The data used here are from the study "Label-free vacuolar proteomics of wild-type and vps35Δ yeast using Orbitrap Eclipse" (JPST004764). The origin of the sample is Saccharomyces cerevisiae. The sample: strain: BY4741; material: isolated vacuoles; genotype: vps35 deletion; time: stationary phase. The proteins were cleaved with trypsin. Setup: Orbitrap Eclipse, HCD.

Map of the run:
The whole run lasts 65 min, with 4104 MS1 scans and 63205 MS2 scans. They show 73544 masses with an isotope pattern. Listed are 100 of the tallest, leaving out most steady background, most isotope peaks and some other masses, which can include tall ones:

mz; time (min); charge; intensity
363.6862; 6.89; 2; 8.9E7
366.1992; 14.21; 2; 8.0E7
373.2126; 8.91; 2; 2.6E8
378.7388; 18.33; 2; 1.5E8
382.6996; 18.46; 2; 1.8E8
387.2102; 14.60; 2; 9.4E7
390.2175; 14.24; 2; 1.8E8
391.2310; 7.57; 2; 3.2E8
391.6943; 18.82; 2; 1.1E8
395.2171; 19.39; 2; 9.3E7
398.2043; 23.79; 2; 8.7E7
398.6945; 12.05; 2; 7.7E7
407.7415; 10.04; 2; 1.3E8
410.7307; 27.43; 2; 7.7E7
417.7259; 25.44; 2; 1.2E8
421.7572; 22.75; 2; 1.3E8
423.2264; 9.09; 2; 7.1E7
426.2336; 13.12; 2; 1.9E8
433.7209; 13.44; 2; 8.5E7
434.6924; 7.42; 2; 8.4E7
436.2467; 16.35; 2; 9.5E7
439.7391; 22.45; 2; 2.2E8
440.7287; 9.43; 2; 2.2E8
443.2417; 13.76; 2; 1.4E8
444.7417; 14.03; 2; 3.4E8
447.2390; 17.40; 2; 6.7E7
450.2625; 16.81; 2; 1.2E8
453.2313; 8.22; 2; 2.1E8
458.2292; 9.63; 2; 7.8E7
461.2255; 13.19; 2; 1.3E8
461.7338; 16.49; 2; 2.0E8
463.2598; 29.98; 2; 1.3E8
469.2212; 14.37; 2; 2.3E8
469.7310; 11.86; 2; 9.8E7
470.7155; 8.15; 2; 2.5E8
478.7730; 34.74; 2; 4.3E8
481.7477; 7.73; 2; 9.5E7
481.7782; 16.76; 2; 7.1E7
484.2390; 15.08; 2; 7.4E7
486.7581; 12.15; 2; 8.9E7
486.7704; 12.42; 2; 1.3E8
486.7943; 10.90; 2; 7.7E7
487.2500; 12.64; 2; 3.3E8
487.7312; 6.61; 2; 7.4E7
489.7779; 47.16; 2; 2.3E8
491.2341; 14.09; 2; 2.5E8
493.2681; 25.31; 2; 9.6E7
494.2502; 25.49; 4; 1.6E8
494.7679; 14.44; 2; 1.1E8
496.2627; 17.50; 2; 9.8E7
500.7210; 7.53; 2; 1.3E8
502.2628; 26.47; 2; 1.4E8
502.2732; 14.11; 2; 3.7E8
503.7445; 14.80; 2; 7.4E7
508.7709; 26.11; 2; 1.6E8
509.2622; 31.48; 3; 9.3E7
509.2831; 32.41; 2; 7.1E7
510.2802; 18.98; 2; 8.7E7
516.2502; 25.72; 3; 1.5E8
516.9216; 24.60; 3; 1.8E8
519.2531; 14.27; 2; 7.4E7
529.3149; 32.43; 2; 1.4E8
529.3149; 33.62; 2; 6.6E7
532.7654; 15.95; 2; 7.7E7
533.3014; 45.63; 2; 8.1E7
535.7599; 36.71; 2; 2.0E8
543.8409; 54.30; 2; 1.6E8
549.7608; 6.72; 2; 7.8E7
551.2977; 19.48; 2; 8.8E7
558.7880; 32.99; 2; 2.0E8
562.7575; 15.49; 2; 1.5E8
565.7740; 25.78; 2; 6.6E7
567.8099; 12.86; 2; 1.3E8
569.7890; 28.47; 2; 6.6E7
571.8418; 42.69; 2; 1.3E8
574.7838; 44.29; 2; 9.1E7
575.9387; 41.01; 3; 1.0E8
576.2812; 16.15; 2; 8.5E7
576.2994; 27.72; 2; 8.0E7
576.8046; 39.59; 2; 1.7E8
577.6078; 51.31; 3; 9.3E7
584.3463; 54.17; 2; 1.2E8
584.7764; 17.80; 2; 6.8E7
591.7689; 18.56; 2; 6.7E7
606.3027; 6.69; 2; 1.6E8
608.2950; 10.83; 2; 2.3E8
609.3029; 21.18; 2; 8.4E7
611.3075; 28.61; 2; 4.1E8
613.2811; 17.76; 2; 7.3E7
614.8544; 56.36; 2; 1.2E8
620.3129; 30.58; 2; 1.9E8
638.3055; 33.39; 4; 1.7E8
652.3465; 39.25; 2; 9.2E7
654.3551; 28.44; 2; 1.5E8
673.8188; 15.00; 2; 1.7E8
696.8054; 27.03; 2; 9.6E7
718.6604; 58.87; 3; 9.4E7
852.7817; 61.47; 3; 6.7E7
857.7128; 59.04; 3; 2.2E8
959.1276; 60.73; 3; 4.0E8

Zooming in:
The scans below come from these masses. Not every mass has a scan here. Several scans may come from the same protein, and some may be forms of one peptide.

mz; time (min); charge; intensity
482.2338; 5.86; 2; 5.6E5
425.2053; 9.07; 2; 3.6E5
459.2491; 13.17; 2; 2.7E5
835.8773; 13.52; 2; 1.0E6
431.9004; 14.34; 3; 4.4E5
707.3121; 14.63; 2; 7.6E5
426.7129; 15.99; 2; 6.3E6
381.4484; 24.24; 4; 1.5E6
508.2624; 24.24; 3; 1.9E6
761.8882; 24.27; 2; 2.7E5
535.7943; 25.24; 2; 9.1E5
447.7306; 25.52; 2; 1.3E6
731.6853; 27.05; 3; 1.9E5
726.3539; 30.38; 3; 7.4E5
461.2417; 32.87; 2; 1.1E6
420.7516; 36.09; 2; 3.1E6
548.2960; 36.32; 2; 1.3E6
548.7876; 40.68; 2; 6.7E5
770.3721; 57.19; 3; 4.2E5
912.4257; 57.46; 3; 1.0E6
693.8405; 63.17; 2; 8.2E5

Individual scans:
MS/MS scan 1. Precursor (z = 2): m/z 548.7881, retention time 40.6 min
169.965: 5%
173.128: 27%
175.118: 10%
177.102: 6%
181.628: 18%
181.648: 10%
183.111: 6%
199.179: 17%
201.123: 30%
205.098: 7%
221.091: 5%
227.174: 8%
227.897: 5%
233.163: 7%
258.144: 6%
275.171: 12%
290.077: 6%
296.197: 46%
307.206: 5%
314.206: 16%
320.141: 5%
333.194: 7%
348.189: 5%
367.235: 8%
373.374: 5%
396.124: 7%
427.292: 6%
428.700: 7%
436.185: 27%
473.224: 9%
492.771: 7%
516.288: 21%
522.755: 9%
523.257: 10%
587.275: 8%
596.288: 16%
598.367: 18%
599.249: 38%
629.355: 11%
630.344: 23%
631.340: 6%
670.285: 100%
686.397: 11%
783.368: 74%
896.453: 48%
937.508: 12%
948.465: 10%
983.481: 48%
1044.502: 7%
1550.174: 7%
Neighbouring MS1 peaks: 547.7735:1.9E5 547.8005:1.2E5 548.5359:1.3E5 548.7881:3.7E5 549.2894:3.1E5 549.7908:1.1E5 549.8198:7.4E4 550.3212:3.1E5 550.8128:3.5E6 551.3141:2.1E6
Likeliest peptide: LSLLAYC(cam)Q(deam)K
Probability correct: 98%
Source protein: Protein SYG1 (SYG1, P40528)
Identified fragments:
a2 173.128
b2-H2O 183.111
int. LL-CO 199.179
b2 201.123
int. LL 227.174
y2-H2O 258.144
int. C(cam)Q(deam) 290.077
b3-H2O 296.197
b3 314.206
int. LAY 348.189
b4 427.292
y3 436.185
y4 599.249
y5 670.285
y6 783.368
y7 896.453
y8 983.481

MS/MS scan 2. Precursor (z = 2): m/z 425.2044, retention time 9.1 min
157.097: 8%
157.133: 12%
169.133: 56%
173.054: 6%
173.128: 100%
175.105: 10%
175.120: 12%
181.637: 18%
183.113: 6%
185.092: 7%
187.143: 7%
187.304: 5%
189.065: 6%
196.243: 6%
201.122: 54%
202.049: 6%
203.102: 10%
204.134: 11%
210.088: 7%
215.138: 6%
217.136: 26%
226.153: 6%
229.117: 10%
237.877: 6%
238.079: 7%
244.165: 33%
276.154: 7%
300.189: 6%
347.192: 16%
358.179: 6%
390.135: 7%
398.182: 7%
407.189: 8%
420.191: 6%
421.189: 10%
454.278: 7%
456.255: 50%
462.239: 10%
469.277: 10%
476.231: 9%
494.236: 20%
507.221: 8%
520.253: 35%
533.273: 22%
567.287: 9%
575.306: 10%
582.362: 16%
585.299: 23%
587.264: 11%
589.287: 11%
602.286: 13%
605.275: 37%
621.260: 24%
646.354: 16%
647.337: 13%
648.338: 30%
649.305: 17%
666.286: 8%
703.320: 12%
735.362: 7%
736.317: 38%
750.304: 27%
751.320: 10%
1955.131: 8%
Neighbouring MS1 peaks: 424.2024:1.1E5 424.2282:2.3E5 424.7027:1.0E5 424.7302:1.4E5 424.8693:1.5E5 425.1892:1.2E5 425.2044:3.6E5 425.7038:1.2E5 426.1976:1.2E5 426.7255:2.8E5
Likeliest peptide: LMEEAEK
Probability correct: 90%
Source protein: Uncharacterized protein YGL108C (YGL108C, P53139)
Identified fragments:
a2 217.136
y2 276.154
y3 347.192
y4 476.231
y5-H2O 587.264
y5 605.275
y6 736.317

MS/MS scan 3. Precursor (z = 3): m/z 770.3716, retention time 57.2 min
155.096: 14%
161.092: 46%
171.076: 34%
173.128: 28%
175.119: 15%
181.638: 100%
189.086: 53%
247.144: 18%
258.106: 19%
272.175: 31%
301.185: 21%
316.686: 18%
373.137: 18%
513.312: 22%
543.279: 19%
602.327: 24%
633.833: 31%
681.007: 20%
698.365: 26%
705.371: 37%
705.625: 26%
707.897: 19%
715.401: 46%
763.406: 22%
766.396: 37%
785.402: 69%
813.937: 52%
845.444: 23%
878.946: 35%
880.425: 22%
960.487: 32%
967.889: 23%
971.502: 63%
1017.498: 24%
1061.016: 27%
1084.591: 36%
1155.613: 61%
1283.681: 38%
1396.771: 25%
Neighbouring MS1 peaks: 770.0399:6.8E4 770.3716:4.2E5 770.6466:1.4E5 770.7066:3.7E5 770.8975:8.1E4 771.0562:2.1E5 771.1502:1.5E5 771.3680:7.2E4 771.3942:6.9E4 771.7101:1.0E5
Likeliest peptide: STSDYETELQALK(cm)SYTSTVK
Probability correct: 75%
Source protein: Glucan 1,3-beta-glucosidase (BGL2, P15703), if the peptide is right
Identified fragments:
a2 161.092
b2-H2O 171.076
b2 189.086
b3-H2O 258.106
b4-H2O 373.137
y11-NH3^2 633.833
y6 698.365
y13^2 763.406
y7 785.402
y14^2 813.937
y8 971.502
y17^2 1017.498
y18^2 1061.016
y9 1084.591
y10 1155.613
y11 1283.681
y12 1396.771

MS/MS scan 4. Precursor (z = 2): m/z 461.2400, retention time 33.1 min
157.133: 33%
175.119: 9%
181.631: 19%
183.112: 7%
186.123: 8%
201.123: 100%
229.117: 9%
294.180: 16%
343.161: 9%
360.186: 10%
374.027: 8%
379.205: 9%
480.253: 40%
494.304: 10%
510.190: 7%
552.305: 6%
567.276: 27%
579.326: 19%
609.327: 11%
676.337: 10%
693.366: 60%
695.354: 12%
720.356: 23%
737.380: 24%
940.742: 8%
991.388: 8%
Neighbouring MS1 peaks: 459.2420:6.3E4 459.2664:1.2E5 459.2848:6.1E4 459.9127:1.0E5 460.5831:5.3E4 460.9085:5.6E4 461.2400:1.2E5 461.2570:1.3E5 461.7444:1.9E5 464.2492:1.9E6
Likeliest peptide: DINVTGFR
Probability correct: 98%
Source protein: Protein SYG1 (SYG1, P40528)
Identified fragments:
y1 175.119
a2 201.123
b2 229.117
b3 343.161
y3 379.205
y4 480.253
y5 579.326
y6-NH3 676.337
y6 693.366

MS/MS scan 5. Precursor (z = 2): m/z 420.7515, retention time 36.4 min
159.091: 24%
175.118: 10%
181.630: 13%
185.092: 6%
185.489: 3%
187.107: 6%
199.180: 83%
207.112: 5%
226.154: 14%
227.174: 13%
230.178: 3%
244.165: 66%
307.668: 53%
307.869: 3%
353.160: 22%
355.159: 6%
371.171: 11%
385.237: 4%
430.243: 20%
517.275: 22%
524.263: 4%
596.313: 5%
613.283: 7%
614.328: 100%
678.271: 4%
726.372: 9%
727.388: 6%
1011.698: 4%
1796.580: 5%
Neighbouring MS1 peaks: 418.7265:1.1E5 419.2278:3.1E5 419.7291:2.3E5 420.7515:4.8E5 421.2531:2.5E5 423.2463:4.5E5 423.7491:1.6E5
Likeliest peptide: LLPSWPK
Probability correct: 98%
Source protein: Protein SYG1 (SYG1, P40528)
Identified fragments:
immonium W 159.091
int. PS 185.092
a2 199.180
y2-H2O 226.154
b2 227.174
y2 244.165
y5^2 307.668
int. PSW-H2O 353.160
int. PSW 371.171
y3 430.243
y4 517.275
y5-H2O 596.313
y5 614.328

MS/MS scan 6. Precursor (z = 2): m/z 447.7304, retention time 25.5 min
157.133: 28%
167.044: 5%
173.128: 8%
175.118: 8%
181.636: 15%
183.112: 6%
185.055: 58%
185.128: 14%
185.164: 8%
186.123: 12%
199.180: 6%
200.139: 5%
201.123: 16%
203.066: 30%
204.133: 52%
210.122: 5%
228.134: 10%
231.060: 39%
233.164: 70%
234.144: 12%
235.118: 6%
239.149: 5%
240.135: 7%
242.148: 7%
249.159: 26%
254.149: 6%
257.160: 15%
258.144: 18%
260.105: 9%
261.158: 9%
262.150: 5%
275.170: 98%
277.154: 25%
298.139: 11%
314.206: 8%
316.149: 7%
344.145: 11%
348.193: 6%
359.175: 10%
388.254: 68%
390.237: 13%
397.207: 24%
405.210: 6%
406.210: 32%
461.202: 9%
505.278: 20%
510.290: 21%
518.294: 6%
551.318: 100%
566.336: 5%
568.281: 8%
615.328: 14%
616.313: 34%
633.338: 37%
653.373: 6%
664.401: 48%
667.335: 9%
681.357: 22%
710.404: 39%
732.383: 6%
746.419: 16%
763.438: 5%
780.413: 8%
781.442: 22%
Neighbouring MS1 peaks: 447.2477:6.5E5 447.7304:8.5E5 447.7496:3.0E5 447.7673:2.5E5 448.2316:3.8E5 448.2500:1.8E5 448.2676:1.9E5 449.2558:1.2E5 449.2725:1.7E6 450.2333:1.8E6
Likeliest peptide: DDLYLAGK
Probability correct: 99%
Source protein: Protein SYG1 (SYG1, P40528)
Identified fragments:
y2-H2O 186.123
a2 203.066
y2 204.133
b2 231.060
int. LAG 242.148
y3-H2O 257.160
y3-NH3 258.144
y3 275.170
a3 316.149
b3 344.145
int. YLA 348.193
y4 388.254
int. LYL 390.237
int. YLAG 405.210
y5 551.318
y6 664.401
Likely interfering peptide: LASIIYSK (2+, m/z 447.77): b2 185.128, y2 234.144, y3 397.207, y4 510.290, y6 710.404, y7 781.442

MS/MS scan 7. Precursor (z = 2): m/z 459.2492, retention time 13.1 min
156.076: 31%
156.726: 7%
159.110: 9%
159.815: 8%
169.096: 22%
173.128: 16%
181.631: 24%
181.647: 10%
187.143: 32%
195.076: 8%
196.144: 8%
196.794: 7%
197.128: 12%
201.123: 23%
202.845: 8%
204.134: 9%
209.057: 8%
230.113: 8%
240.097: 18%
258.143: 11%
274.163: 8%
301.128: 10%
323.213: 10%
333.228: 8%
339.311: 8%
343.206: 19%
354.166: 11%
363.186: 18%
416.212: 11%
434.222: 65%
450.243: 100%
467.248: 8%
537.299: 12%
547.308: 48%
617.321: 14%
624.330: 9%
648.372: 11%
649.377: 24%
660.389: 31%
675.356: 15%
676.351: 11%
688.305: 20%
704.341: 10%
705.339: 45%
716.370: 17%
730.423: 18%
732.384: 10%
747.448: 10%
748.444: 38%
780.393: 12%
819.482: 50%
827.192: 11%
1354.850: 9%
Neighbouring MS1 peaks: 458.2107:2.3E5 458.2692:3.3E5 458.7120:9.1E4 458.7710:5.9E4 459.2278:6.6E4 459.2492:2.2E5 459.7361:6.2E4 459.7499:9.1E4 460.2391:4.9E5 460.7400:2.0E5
Likeliest peptide: QELLASEK
Probability correct: 95%
Source protein: ATP-dependent RNA helicase DBP9 (DBP9, Q06218)
Identified fragments:
a2 230.113
b2-H2O 240.097
y2-H2O 258.143
b3-NH3 354.166
y3 363.186
y4-H2O 416.212
y4 434.222
precursor-H2O^2 450.243
b4-NH3 467.248
b5-H2O 537.299
y5 547.308
b6-H2O 624.330
y6 660.389

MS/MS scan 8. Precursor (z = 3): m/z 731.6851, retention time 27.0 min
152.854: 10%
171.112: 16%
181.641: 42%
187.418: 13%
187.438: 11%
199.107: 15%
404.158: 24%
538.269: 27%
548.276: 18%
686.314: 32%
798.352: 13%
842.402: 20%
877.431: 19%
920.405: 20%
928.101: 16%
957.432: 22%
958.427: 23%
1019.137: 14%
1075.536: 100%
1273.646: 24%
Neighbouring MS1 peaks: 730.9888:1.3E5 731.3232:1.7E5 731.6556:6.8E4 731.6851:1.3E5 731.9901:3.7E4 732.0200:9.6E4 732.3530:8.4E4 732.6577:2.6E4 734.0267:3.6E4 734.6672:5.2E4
Likeliest peptide: M(ox)QQITSSQPTPTSELSSAQR
Probability correct: 90%
Source protein: Protein SYG1 (SYG1, P40528)
Identified fragments:
int. PT-CO 171.112
int. PT 199.107
b3 404.158
y10^2 538.269
y5 548.276
y8 877.431
b8 920.405
y10 1075.536

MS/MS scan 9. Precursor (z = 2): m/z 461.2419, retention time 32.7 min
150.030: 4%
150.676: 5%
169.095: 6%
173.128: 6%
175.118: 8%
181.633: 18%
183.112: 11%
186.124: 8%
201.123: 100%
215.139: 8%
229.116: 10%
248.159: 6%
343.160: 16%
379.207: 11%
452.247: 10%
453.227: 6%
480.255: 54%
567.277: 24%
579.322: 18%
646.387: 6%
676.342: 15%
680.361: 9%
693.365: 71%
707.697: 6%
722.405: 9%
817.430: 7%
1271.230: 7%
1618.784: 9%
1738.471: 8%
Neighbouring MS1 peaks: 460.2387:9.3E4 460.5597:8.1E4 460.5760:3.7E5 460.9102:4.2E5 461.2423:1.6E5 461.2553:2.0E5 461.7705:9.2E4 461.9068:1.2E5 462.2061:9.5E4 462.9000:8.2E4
The same precursor as scan 4 and at about the same time. The peaks in common include that scan's b2, b3, y1, y3, y4, y5 and y6.
Likeliest peptide: DINVTGFR
Probability correct: 99%
Source protein: Protein SYG1 (SYG1, P40528)
Identified fragments:
y1 175.118
a2 201.123
b2 229.116
b3 343.160
y3 379.207
y4 480.255
y5 579.322
y6-NH3 676.342
y6 693.365

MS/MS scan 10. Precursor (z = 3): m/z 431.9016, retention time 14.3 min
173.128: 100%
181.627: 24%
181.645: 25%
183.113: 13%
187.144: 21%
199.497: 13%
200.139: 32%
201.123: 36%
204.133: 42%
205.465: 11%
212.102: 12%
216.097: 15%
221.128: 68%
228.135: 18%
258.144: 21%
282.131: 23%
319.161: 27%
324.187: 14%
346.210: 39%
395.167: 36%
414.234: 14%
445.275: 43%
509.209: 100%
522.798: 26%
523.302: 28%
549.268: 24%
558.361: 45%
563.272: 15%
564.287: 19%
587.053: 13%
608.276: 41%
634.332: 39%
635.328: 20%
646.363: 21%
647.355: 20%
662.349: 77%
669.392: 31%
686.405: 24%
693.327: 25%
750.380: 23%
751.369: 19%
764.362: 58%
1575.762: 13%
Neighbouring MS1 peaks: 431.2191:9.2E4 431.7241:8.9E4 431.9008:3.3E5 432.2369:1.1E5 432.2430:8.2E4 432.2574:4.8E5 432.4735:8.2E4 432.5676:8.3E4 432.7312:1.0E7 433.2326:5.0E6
Likeliest peptide: HADANVQLVAQK
Probability correct: 99%
Source protein: Protein SYG1 (SYG1, P40528)
Identified fragments:
y2-NH3 258.144
y3 346.210
b4 395.167
y4 445.275
b5 509.209
y5 558.361
b6 608.276
y6-NH3 669.392

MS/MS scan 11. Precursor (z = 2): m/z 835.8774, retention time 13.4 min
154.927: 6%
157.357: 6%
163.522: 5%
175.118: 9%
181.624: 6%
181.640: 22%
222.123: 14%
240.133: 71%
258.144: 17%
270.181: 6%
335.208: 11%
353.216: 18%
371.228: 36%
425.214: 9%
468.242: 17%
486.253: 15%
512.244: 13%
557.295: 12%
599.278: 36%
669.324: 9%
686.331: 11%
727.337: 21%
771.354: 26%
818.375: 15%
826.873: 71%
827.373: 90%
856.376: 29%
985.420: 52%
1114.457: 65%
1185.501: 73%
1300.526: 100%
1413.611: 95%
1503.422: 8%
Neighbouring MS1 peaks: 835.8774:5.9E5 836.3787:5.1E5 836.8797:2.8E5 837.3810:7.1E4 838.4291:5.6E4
Likeliest peptide: EKLDAEEEQSSSYR
Probability correct: 99%
Source protein: Protein SYG1 (SYG1, P40528)
Identified fragments:
y1 175.118
b2-H2O 240.133
b2 258.144
b3-H2O 353.216
b3 371.228
y3 425.214
b4-H2O 468.242
b4 486.253
y4 512.244
b5 557.295
y5 599.278
b6 686.331
y6 727.337
y13^2 771.354
precursor-H2O^2 826.873
precursor-NH3^2 827.373
y7 856.376
y8 985.420
y9 1114.457
y10 1185.501
y11 1300.526
y12 1413.611

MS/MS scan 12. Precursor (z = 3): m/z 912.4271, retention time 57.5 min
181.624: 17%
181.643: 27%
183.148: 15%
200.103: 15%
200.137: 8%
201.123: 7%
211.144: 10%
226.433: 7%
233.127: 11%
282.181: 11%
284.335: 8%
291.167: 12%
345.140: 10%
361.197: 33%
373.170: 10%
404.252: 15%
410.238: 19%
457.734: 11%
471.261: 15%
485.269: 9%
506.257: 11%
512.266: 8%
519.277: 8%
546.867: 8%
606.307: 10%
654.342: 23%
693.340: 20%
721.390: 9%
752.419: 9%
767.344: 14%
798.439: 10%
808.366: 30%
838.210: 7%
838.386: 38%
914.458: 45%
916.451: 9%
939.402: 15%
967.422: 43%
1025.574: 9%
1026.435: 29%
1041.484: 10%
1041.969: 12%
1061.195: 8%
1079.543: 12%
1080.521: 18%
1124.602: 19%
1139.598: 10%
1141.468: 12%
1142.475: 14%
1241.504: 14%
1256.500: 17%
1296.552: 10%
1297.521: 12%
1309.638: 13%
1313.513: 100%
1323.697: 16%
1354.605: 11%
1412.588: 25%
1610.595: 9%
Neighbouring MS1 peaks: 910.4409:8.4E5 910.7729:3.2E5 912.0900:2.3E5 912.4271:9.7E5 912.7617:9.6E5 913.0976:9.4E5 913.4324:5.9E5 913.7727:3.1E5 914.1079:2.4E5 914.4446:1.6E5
Likeliest peptide: VTGDAPLPYPIAQVGDDSMDSSDLGSK
Probability correct: 99%
Source protein: Protein SYG1 (SYG1, P40528)
Identified fragments:
int. PL-CO 183.148
int. AQ 200.103
b2 201.123
int. PL 211.144
int. APL 282.181
y3 291.167
int. TGDA 345.140
b4 373.170
y4 404.252
int. PIAQ 410.238
int. PLPY 471.261
y5 519.277
y6 606.307
b7 654.342
y7 693.340
y8 808.366
b9 914.458
y9 939.402
y10 1026.435
y20^2 1041.484
b11 1124.602
y11 1141.468
y11 iso1 1142.475
y12 1256.500
y13 1313.513
b13 1323.697
y14 1412.588
Likely interfering peptide: LLLEHDPNFTEEDTLEAQYDWR (3+, m/z 912.09): y2 361.197, b6 721.390, y5 767.344, y6 838.386, y7 967.422, b9 1079.543, b11 1309.638

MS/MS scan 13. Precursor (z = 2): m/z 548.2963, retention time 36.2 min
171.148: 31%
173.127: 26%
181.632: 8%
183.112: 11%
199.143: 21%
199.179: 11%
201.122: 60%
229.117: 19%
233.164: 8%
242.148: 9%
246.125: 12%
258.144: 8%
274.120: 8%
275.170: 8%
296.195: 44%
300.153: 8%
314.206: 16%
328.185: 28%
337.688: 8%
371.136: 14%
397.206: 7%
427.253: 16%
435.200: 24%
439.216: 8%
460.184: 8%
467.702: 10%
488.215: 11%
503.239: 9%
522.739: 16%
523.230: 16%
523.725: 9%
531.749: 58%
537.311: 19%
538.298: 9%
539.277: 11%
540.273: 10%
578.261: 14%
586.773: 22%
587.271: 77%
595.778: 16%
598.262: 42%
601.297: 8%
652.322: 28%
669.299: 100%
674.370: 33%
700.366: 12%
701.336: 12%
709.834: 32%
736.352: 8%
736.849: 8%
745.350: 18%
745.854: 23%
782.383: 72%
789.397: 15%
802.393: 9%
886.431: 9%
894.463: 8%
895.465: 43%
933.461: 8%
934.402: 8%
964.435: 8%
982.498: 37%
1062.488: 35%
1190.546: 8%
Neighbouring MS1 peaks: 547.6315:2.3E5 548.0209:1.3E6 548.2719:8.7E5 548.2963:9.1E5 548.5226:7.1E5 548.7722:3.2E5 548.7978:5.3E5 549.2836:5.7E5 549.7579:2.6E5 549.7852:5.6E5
Against scan 1, this peptide measures about 0.98 Da lighter. The peaks in common include that scan's b2 and b3. Shifted by that mass: that scan's y3 to 435.200, y4 to 598.262, y5 to 669.299, y6 to 782.383, y7 to 895.465.
Likeliest peptide: LSLLAYC(cam)QK
Probability correct: 99%
Source protein: Protein SYG1 (SYG1, P40528)
Identified fragments:
a2 173.127
b2-H2O 183.112
b2 201.122
y2-NH3 258.144
y2 275.170
b3-H2O 296.195
b3 314.206
y3 435.200
y4 598.262
y5 669.299
y6 782.383
y7 895.465
y8 982.498

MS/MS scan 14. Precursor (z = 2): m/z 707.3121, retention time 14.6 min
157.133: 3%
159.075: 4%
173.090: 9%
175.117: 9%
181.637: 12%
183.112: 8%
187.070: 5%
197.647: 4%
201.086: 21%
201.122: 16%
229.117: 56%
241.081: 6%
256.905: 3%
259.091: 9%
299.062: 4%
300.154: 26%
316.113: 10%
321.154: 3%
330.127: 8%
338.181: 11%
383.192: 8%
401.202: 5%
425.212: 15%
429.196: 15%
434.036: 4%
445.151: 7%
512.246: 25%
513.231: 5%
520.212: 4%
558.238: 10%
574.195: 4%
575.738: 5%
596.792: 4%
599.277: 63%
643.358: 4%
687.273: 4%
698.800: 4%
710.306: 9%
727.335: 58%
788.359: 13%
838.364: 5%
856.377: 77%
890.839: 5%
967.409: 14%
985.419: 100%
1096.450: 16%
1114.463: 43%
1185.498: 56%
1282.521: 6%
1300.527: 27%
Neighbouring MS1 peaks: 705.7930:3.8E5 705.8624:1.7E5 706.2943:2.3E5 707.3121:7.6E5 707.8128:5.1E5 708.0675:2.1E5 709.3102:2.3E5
Against scan 11, this peptide measures about 257.13 Da lighter. Shared peaks include scan 11's y4, y5, y6, y7, y8, y9, y10 and y11. Moved by the same mass: that scan's b4 to 229.117 (b2 here), b6 to 429.196 (b4 here).
Likeliest peptide: LDAEEEQSSSYR
Probability correct: 90%
Source protein: Protein SYG1 (SYG1, P40528)
Identified fragments:
int. DA-CO 159.075
int. AE-CO 173.090
y1 175.117
int. DA 187.070
int. AE 201.086
a2 201.122
b2 229.117
int. EE-H2O 241.081
int. EE 259.091
b3 300.154
int. DAE 316.113
y2-NH3 321.154
int. AEE 330.127
y2 338.181
a4 401.202
y3 425.212
b4 429.196
int. DAEE 445.151
y4 512.246
b5 558.238
y5 599.277
precursor-NH3^2 698.800
y6-NH3 710.306
y6 727.335
y7-H2O 838.364
y7 856.377
y8-H2O 967.409
y8 985.419
y9-H2O 1096.450
y9 1114.463
y10 1185.498
y11-H2O 1282.521
y11 1300.527

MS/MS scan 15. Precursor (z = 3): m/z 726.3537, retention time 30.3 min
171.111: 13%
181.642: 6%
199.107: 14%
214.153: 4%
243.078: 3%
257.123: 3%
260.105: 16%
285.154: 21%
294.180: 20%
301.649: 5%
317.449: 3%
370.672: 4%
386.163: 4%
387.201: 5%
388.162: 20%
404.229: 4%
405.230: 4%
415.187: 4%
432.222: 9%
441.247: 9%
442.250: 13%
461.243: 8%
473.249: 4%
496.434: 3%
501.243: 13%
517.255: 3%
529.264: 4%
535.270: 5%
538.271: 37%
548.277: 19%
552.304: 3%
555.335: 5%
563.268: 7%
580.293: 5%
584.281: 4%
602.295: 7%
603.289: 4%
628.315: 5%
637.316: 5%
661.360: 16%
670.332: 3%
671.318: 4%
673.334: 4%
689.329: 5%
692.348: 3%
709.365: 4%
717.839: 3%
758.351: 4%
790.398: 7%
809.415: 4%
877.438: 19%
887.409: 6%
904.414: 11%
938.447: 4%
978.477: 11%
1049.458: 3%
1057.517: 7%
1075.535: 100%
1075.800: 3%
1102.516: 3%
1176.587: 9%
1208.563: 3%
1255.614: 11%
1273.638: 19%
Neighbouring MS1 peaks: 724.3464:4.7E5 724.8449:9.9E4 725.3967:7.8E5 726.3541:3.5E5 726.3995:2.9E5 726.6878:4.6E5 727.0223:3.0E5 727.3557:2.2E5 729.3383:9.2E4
Against scan 8, the neutral mass is about 15.99 Da lighter. Shared peaks include that scan's y5, y8, y10 and y10^2. Moved by the same mass: that scan's b3 to 388.162, b8 to 904.414.
Likeliest peptide: MQQITSSQPTPTSELSSAQR
Probability correct: 99%
Source protein: Protein SYG1 (SYG1, P40528)
Identified fragments:
int. PT-CO 171.111
int. PT 199.107
b2-NH3 243.078
int. QQ 257.123
b2 260.105
b3 388.162
y4 461.243
a4 473.249
b4 501.243
y10-H2O^2 529.264
y10^2 538.271
y5 548.277
y11-NH3^2 580.293
b5-H2O 584.281
b5 602.295
y12-H2O^2 628.315
y12^2 637.316
y6 661.360
b6-H2O 671.318
b6 689.329
y13-H2O^2 692.348
b7-H2O 758.351
y7 790.398
y8 877.438
b8 904.414
y9 978.477
y10-H2O 1057.517
y10 1075.535
b10 1102.516
y11 1176.587
y12-H2O 1255.614
y12 1273.638

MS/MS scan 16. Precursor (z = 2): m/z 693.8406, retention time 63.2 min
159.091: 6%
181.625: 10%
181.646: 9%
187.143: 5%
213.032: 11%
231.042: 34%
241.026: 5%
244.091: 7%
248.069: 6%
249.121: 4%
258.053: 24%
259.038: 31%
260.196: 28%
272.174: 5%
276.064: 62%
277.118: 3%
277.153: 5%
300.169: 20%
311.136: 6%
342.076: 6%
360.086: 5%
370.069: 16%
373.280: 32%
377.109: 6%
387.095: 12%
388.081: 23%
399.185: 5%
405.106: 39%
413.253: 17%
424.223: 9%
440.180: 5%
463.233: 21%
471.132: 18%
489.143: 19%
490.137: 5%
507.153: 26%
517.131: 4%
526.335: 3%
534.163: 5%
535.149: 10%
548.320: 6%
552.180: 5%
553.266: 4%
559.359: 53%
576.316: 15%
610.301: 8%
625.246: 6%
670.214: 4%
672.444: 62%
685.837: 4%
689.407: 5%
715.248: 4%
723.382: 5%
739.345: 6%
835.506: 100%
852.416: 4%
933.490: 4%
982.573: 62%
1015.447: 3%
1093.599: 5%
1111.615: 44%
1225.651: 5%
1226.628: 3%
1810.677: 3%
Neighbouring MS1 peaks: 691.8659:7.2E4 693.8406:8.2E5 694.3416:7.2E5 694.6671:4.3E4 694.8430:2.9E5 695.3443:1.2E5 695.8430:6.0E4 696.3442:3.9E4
Likeliest peptide: C(cam)N(deam)EFYLWLLK
Probability correct: 99%
Source protein: Protein SYG1 (SYG1, P40528)
Identified fragments:
immonium W 159.091
a2 248.069
int. EF-CO 249.121
b2-H2O 258.053
b2-NH3 259.038
y2 260.196
int. LW-CO 272.174
b2 276.064
int. EF 277.118
int. YL 277.153
int. LW 300.169
int. FY 311.136
y3 373.280
a3 377.109
b3-H2O 387.095
b3-NH3 388.081
b3 405.106
int. LWL 413.253
int. FYL 424.223
int. EFY 440.180
int. YLW 463.233
int. LWLL 526.335
b4-H2O 534.163
b4-NH3 535.149
int. EFYL 553.266
y4 559.359
int. YLWL 576.316
int. FYLW 610.301
y5 672.444
y6 835.506
y7 982.573
y8-H2O 1093.599
y8 1111.615

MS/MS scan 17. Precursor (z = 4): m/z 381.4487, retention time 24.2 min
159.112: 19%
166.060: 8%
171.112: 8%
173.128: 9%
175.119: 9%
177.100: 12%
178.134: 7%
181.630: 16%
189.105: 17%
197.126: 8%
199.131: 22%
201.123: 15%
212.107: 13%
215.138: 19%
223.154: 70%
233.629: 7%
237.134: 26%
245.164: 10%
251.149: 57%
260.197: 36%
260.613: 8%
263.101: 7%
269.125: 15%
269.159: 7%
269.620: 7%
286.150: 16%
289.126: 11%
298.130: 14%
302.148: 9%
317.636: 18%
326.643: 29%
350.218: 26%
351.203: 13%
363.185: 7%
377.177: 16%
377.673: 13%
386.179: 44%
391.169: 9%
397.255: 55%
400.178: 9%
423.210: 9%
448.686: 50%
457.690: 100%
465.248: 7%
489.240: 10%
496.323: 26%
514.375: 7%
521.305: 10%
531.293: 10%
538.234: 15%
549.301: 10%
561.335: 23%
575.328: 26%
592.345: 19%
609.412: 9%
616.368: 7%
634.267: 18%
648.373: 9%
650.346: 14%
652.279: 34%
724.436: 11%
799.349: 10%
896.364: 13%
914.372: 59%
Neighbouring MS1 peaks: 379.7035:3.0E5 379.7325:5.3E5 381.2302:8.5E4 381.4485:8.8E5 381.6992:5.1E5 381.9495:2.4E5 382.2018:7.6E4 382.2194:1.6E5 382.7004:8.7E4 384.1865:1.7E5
Likeliest peptide: ERHDGGFDLVHIK
Probability correct: 99%
Source protein: Small ribosomal subunit protein eS4B (RPS4B, P0CX36)
Identified fragments:
y3^2 199.131
b3^2 212.107
int. HI-CO 223.154
int. VH 237.134
int. HI 251.149
y2 260.197
b4-H2O^2 260.613
int. FD 263.101
b2-NH3 269.125
b4^2 269.620
b2 286.150
b5-H2O^2 289.126
b5^2 298.130
b6-H2O^2 317.636
b6^2 326.643
int. LVH 350.218
b7-H2O^2 391.169
y3 397.255
b7^2 400.178
b3 423.210
b8-H2O^2 448.686
b8^2 457.690
y12^3 465.248
y4 496.323
b4 538.234
y5 609.412
b6-H2O 634.267
b6 652.279
y6 724.436
b7 799.349
b8-H2O 896.364
b8 914.372

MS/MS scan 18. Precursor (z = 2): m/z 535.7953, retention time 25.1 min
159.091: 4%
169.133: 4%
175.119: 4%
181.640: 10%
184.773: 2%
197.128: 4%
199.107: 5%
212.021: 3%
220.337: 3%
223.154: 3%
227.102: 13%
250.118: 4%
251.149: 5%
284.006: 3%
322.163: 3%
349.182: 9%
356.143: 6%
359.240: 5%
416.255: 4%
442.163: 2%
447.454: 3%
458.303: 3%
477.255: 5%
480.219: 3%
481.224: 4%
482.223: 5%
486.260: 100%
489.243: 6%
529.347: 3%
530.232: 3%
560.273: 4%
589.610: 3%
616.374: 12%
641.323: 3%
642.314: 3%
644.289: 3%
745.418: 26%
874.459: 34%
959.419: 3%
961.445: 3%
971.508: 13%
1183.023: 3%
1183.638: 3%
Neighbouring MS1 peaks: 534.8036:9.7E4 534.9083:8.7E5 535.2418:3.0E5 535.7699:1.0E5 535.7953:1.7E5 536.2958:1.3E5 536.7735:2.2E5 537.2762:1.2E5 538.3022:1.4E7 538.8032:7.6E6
Likeliest peptide: VPEESIQLR
Probability correct: 99%
Source protein: Ribosomal RNA-processing protein 12 (RRP12, Q12754)
Identified fragments:
a2 169.133
y1 175.119
b2 197.128
int. PE-CO 199.107
int. PE 227.102
int. PEE 356.143
y3 416.255
y8-H2O^2 477.255
y8^2 486.260
y4 529.347
y5 616.374
y6 745.418
y7 874.459
y8 971.508

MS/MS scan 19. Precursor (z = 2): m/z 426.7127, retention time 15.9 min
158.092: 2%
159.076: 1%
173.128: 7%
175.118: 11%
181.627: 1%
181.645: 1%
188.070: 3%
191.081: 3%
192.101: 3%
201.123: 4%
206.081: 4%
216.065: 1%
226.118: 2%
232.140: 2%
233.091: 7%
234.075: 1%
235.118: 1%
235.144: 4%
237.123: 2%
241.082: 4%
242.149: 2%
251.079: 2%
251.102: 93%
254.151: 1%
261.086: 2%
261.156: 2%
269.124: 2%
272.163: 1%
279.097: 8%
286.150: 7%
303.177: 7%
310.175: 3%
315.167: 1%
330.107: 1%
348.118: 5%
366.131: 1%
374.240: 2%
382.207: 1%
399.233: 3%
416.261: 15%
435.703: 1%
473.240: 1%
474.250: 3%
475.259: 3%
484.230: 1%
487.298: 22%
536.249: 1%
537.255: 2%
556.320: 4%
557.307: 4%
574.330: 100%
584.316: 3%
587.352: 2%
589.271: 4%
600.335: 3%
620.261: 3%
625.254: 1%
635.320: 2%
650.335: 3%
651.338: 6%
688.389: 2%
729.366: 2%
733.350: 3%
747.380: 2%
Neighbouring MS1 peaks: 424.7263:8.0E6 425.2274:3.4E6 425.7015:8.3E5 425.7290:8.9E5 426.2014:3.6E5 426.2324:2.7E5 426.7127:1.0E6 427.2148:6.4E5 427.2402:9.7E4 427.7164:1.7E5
Likeliest peptide: DYSALQR
Probability correct: 99%
Source protein: Protein SYG1 (SYG1, P40528)
Identified fragments:
y1-NH3 158.092
int. SA 159.076
y1 175.118
int. LQ 242.149
a2 251.102
b2-H2O 261.086
b2 279.097
y2-NH3 286.150
y2 303.177
b3-H2O 348.118
b3 366.131
y3-NH3 399.233
y3 416.261
y4 487.298
y5-H2O 556.320
y5-NH3 557.307
y5 574.330

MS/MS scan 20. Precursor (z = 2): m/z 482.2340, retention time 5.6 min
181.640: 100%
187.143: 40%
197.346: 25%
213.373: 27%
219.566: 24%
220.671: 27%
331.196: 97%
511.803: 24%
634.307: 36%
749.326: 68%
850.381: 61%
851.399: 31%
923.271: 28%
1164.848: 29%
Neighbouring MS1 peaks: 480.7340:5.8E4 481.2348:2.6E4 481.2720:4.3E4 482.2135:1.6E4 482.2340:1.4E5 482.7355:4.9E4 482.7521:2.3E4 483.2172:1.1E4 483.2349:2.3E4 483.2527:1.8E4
Likeliest peptide: LTDTSDPSK
Probability correct: 99%
Source protein: Uncharacterized protein YGL108C (YGL108C, P53139)
Identified fragments:
a2 187.143
y3 331.196
y6 634.307
y7 749.326
y8 850.381

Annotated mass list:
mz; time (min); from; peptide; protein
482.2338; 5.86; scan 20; LTDTSDPSK; YGL108C
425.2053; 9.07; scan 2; LMEEAEK; YGL108C
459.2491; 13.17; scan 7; QELLASEK; DBP9
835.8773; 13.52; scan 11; EKLDAEEEQSSSYR; SYG1
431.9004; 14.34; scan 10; HADANVQLVAQK; SYG1
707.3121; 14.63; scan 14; LDAEEEQSSSYR; SYG1
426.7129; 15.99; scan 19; DYSALQR; SYG1
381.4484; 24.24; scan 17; ERHDGGFDLVHIK; RPS4B
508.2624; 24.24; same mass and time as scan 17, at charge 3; ERHDGGFDLVHIK; RPS4B
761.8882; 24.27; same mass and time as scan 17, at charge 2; ERHDGGFDLVHIK; RPS4B
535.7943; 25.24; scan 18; VPEESIQLR; RRP12
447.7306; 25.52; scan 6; DDLYLAGK; SYG1
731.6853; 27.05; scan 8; M(ox)QQITSSQPTPTSELSSAQR; SYG1
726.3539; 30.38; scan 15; MQQITSSQPTPTSELSSAQR; SYG1
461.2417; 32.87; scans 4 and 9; DINVTGFR; SYG1
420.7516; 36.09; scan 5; LLPSWPK; SYG1
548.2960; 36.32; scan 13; LSLLAYC(cam)QK; SYG1
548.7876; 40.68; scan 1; LSLLAYC(cam)Q(deam)K; SYG1
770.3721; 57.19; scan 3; STSDYETELQALK(cm)SYTSTVK (uncertain); BGL2, if the peptide is right
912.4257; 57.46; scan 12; VTGDAPLPYPIAQVGDDSMDSSDLGSK; SYG1
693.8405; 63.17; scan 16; C(cam)N(deam)EFYLWLLK; SYG1

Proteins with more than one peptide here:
- Scans 1, 4, 5, 6, 8, 9, 10, 11, 12, 13, 14, 15, 16 and 19: 11 peptides of Protein SYG1 (SYG1, P40528). These scans cover residues 34-47, 83-89, 108-117, 196-204, 211-217, 276-283, 314-345, 711-718 and 797-823 of its 902 residues.
- Scans 2 and 20: 2 peptides of Uncharacterized protein YGL108C (YGL108C, P53139). These scans cover residues 68-76 and 121-127 of its 140 residues.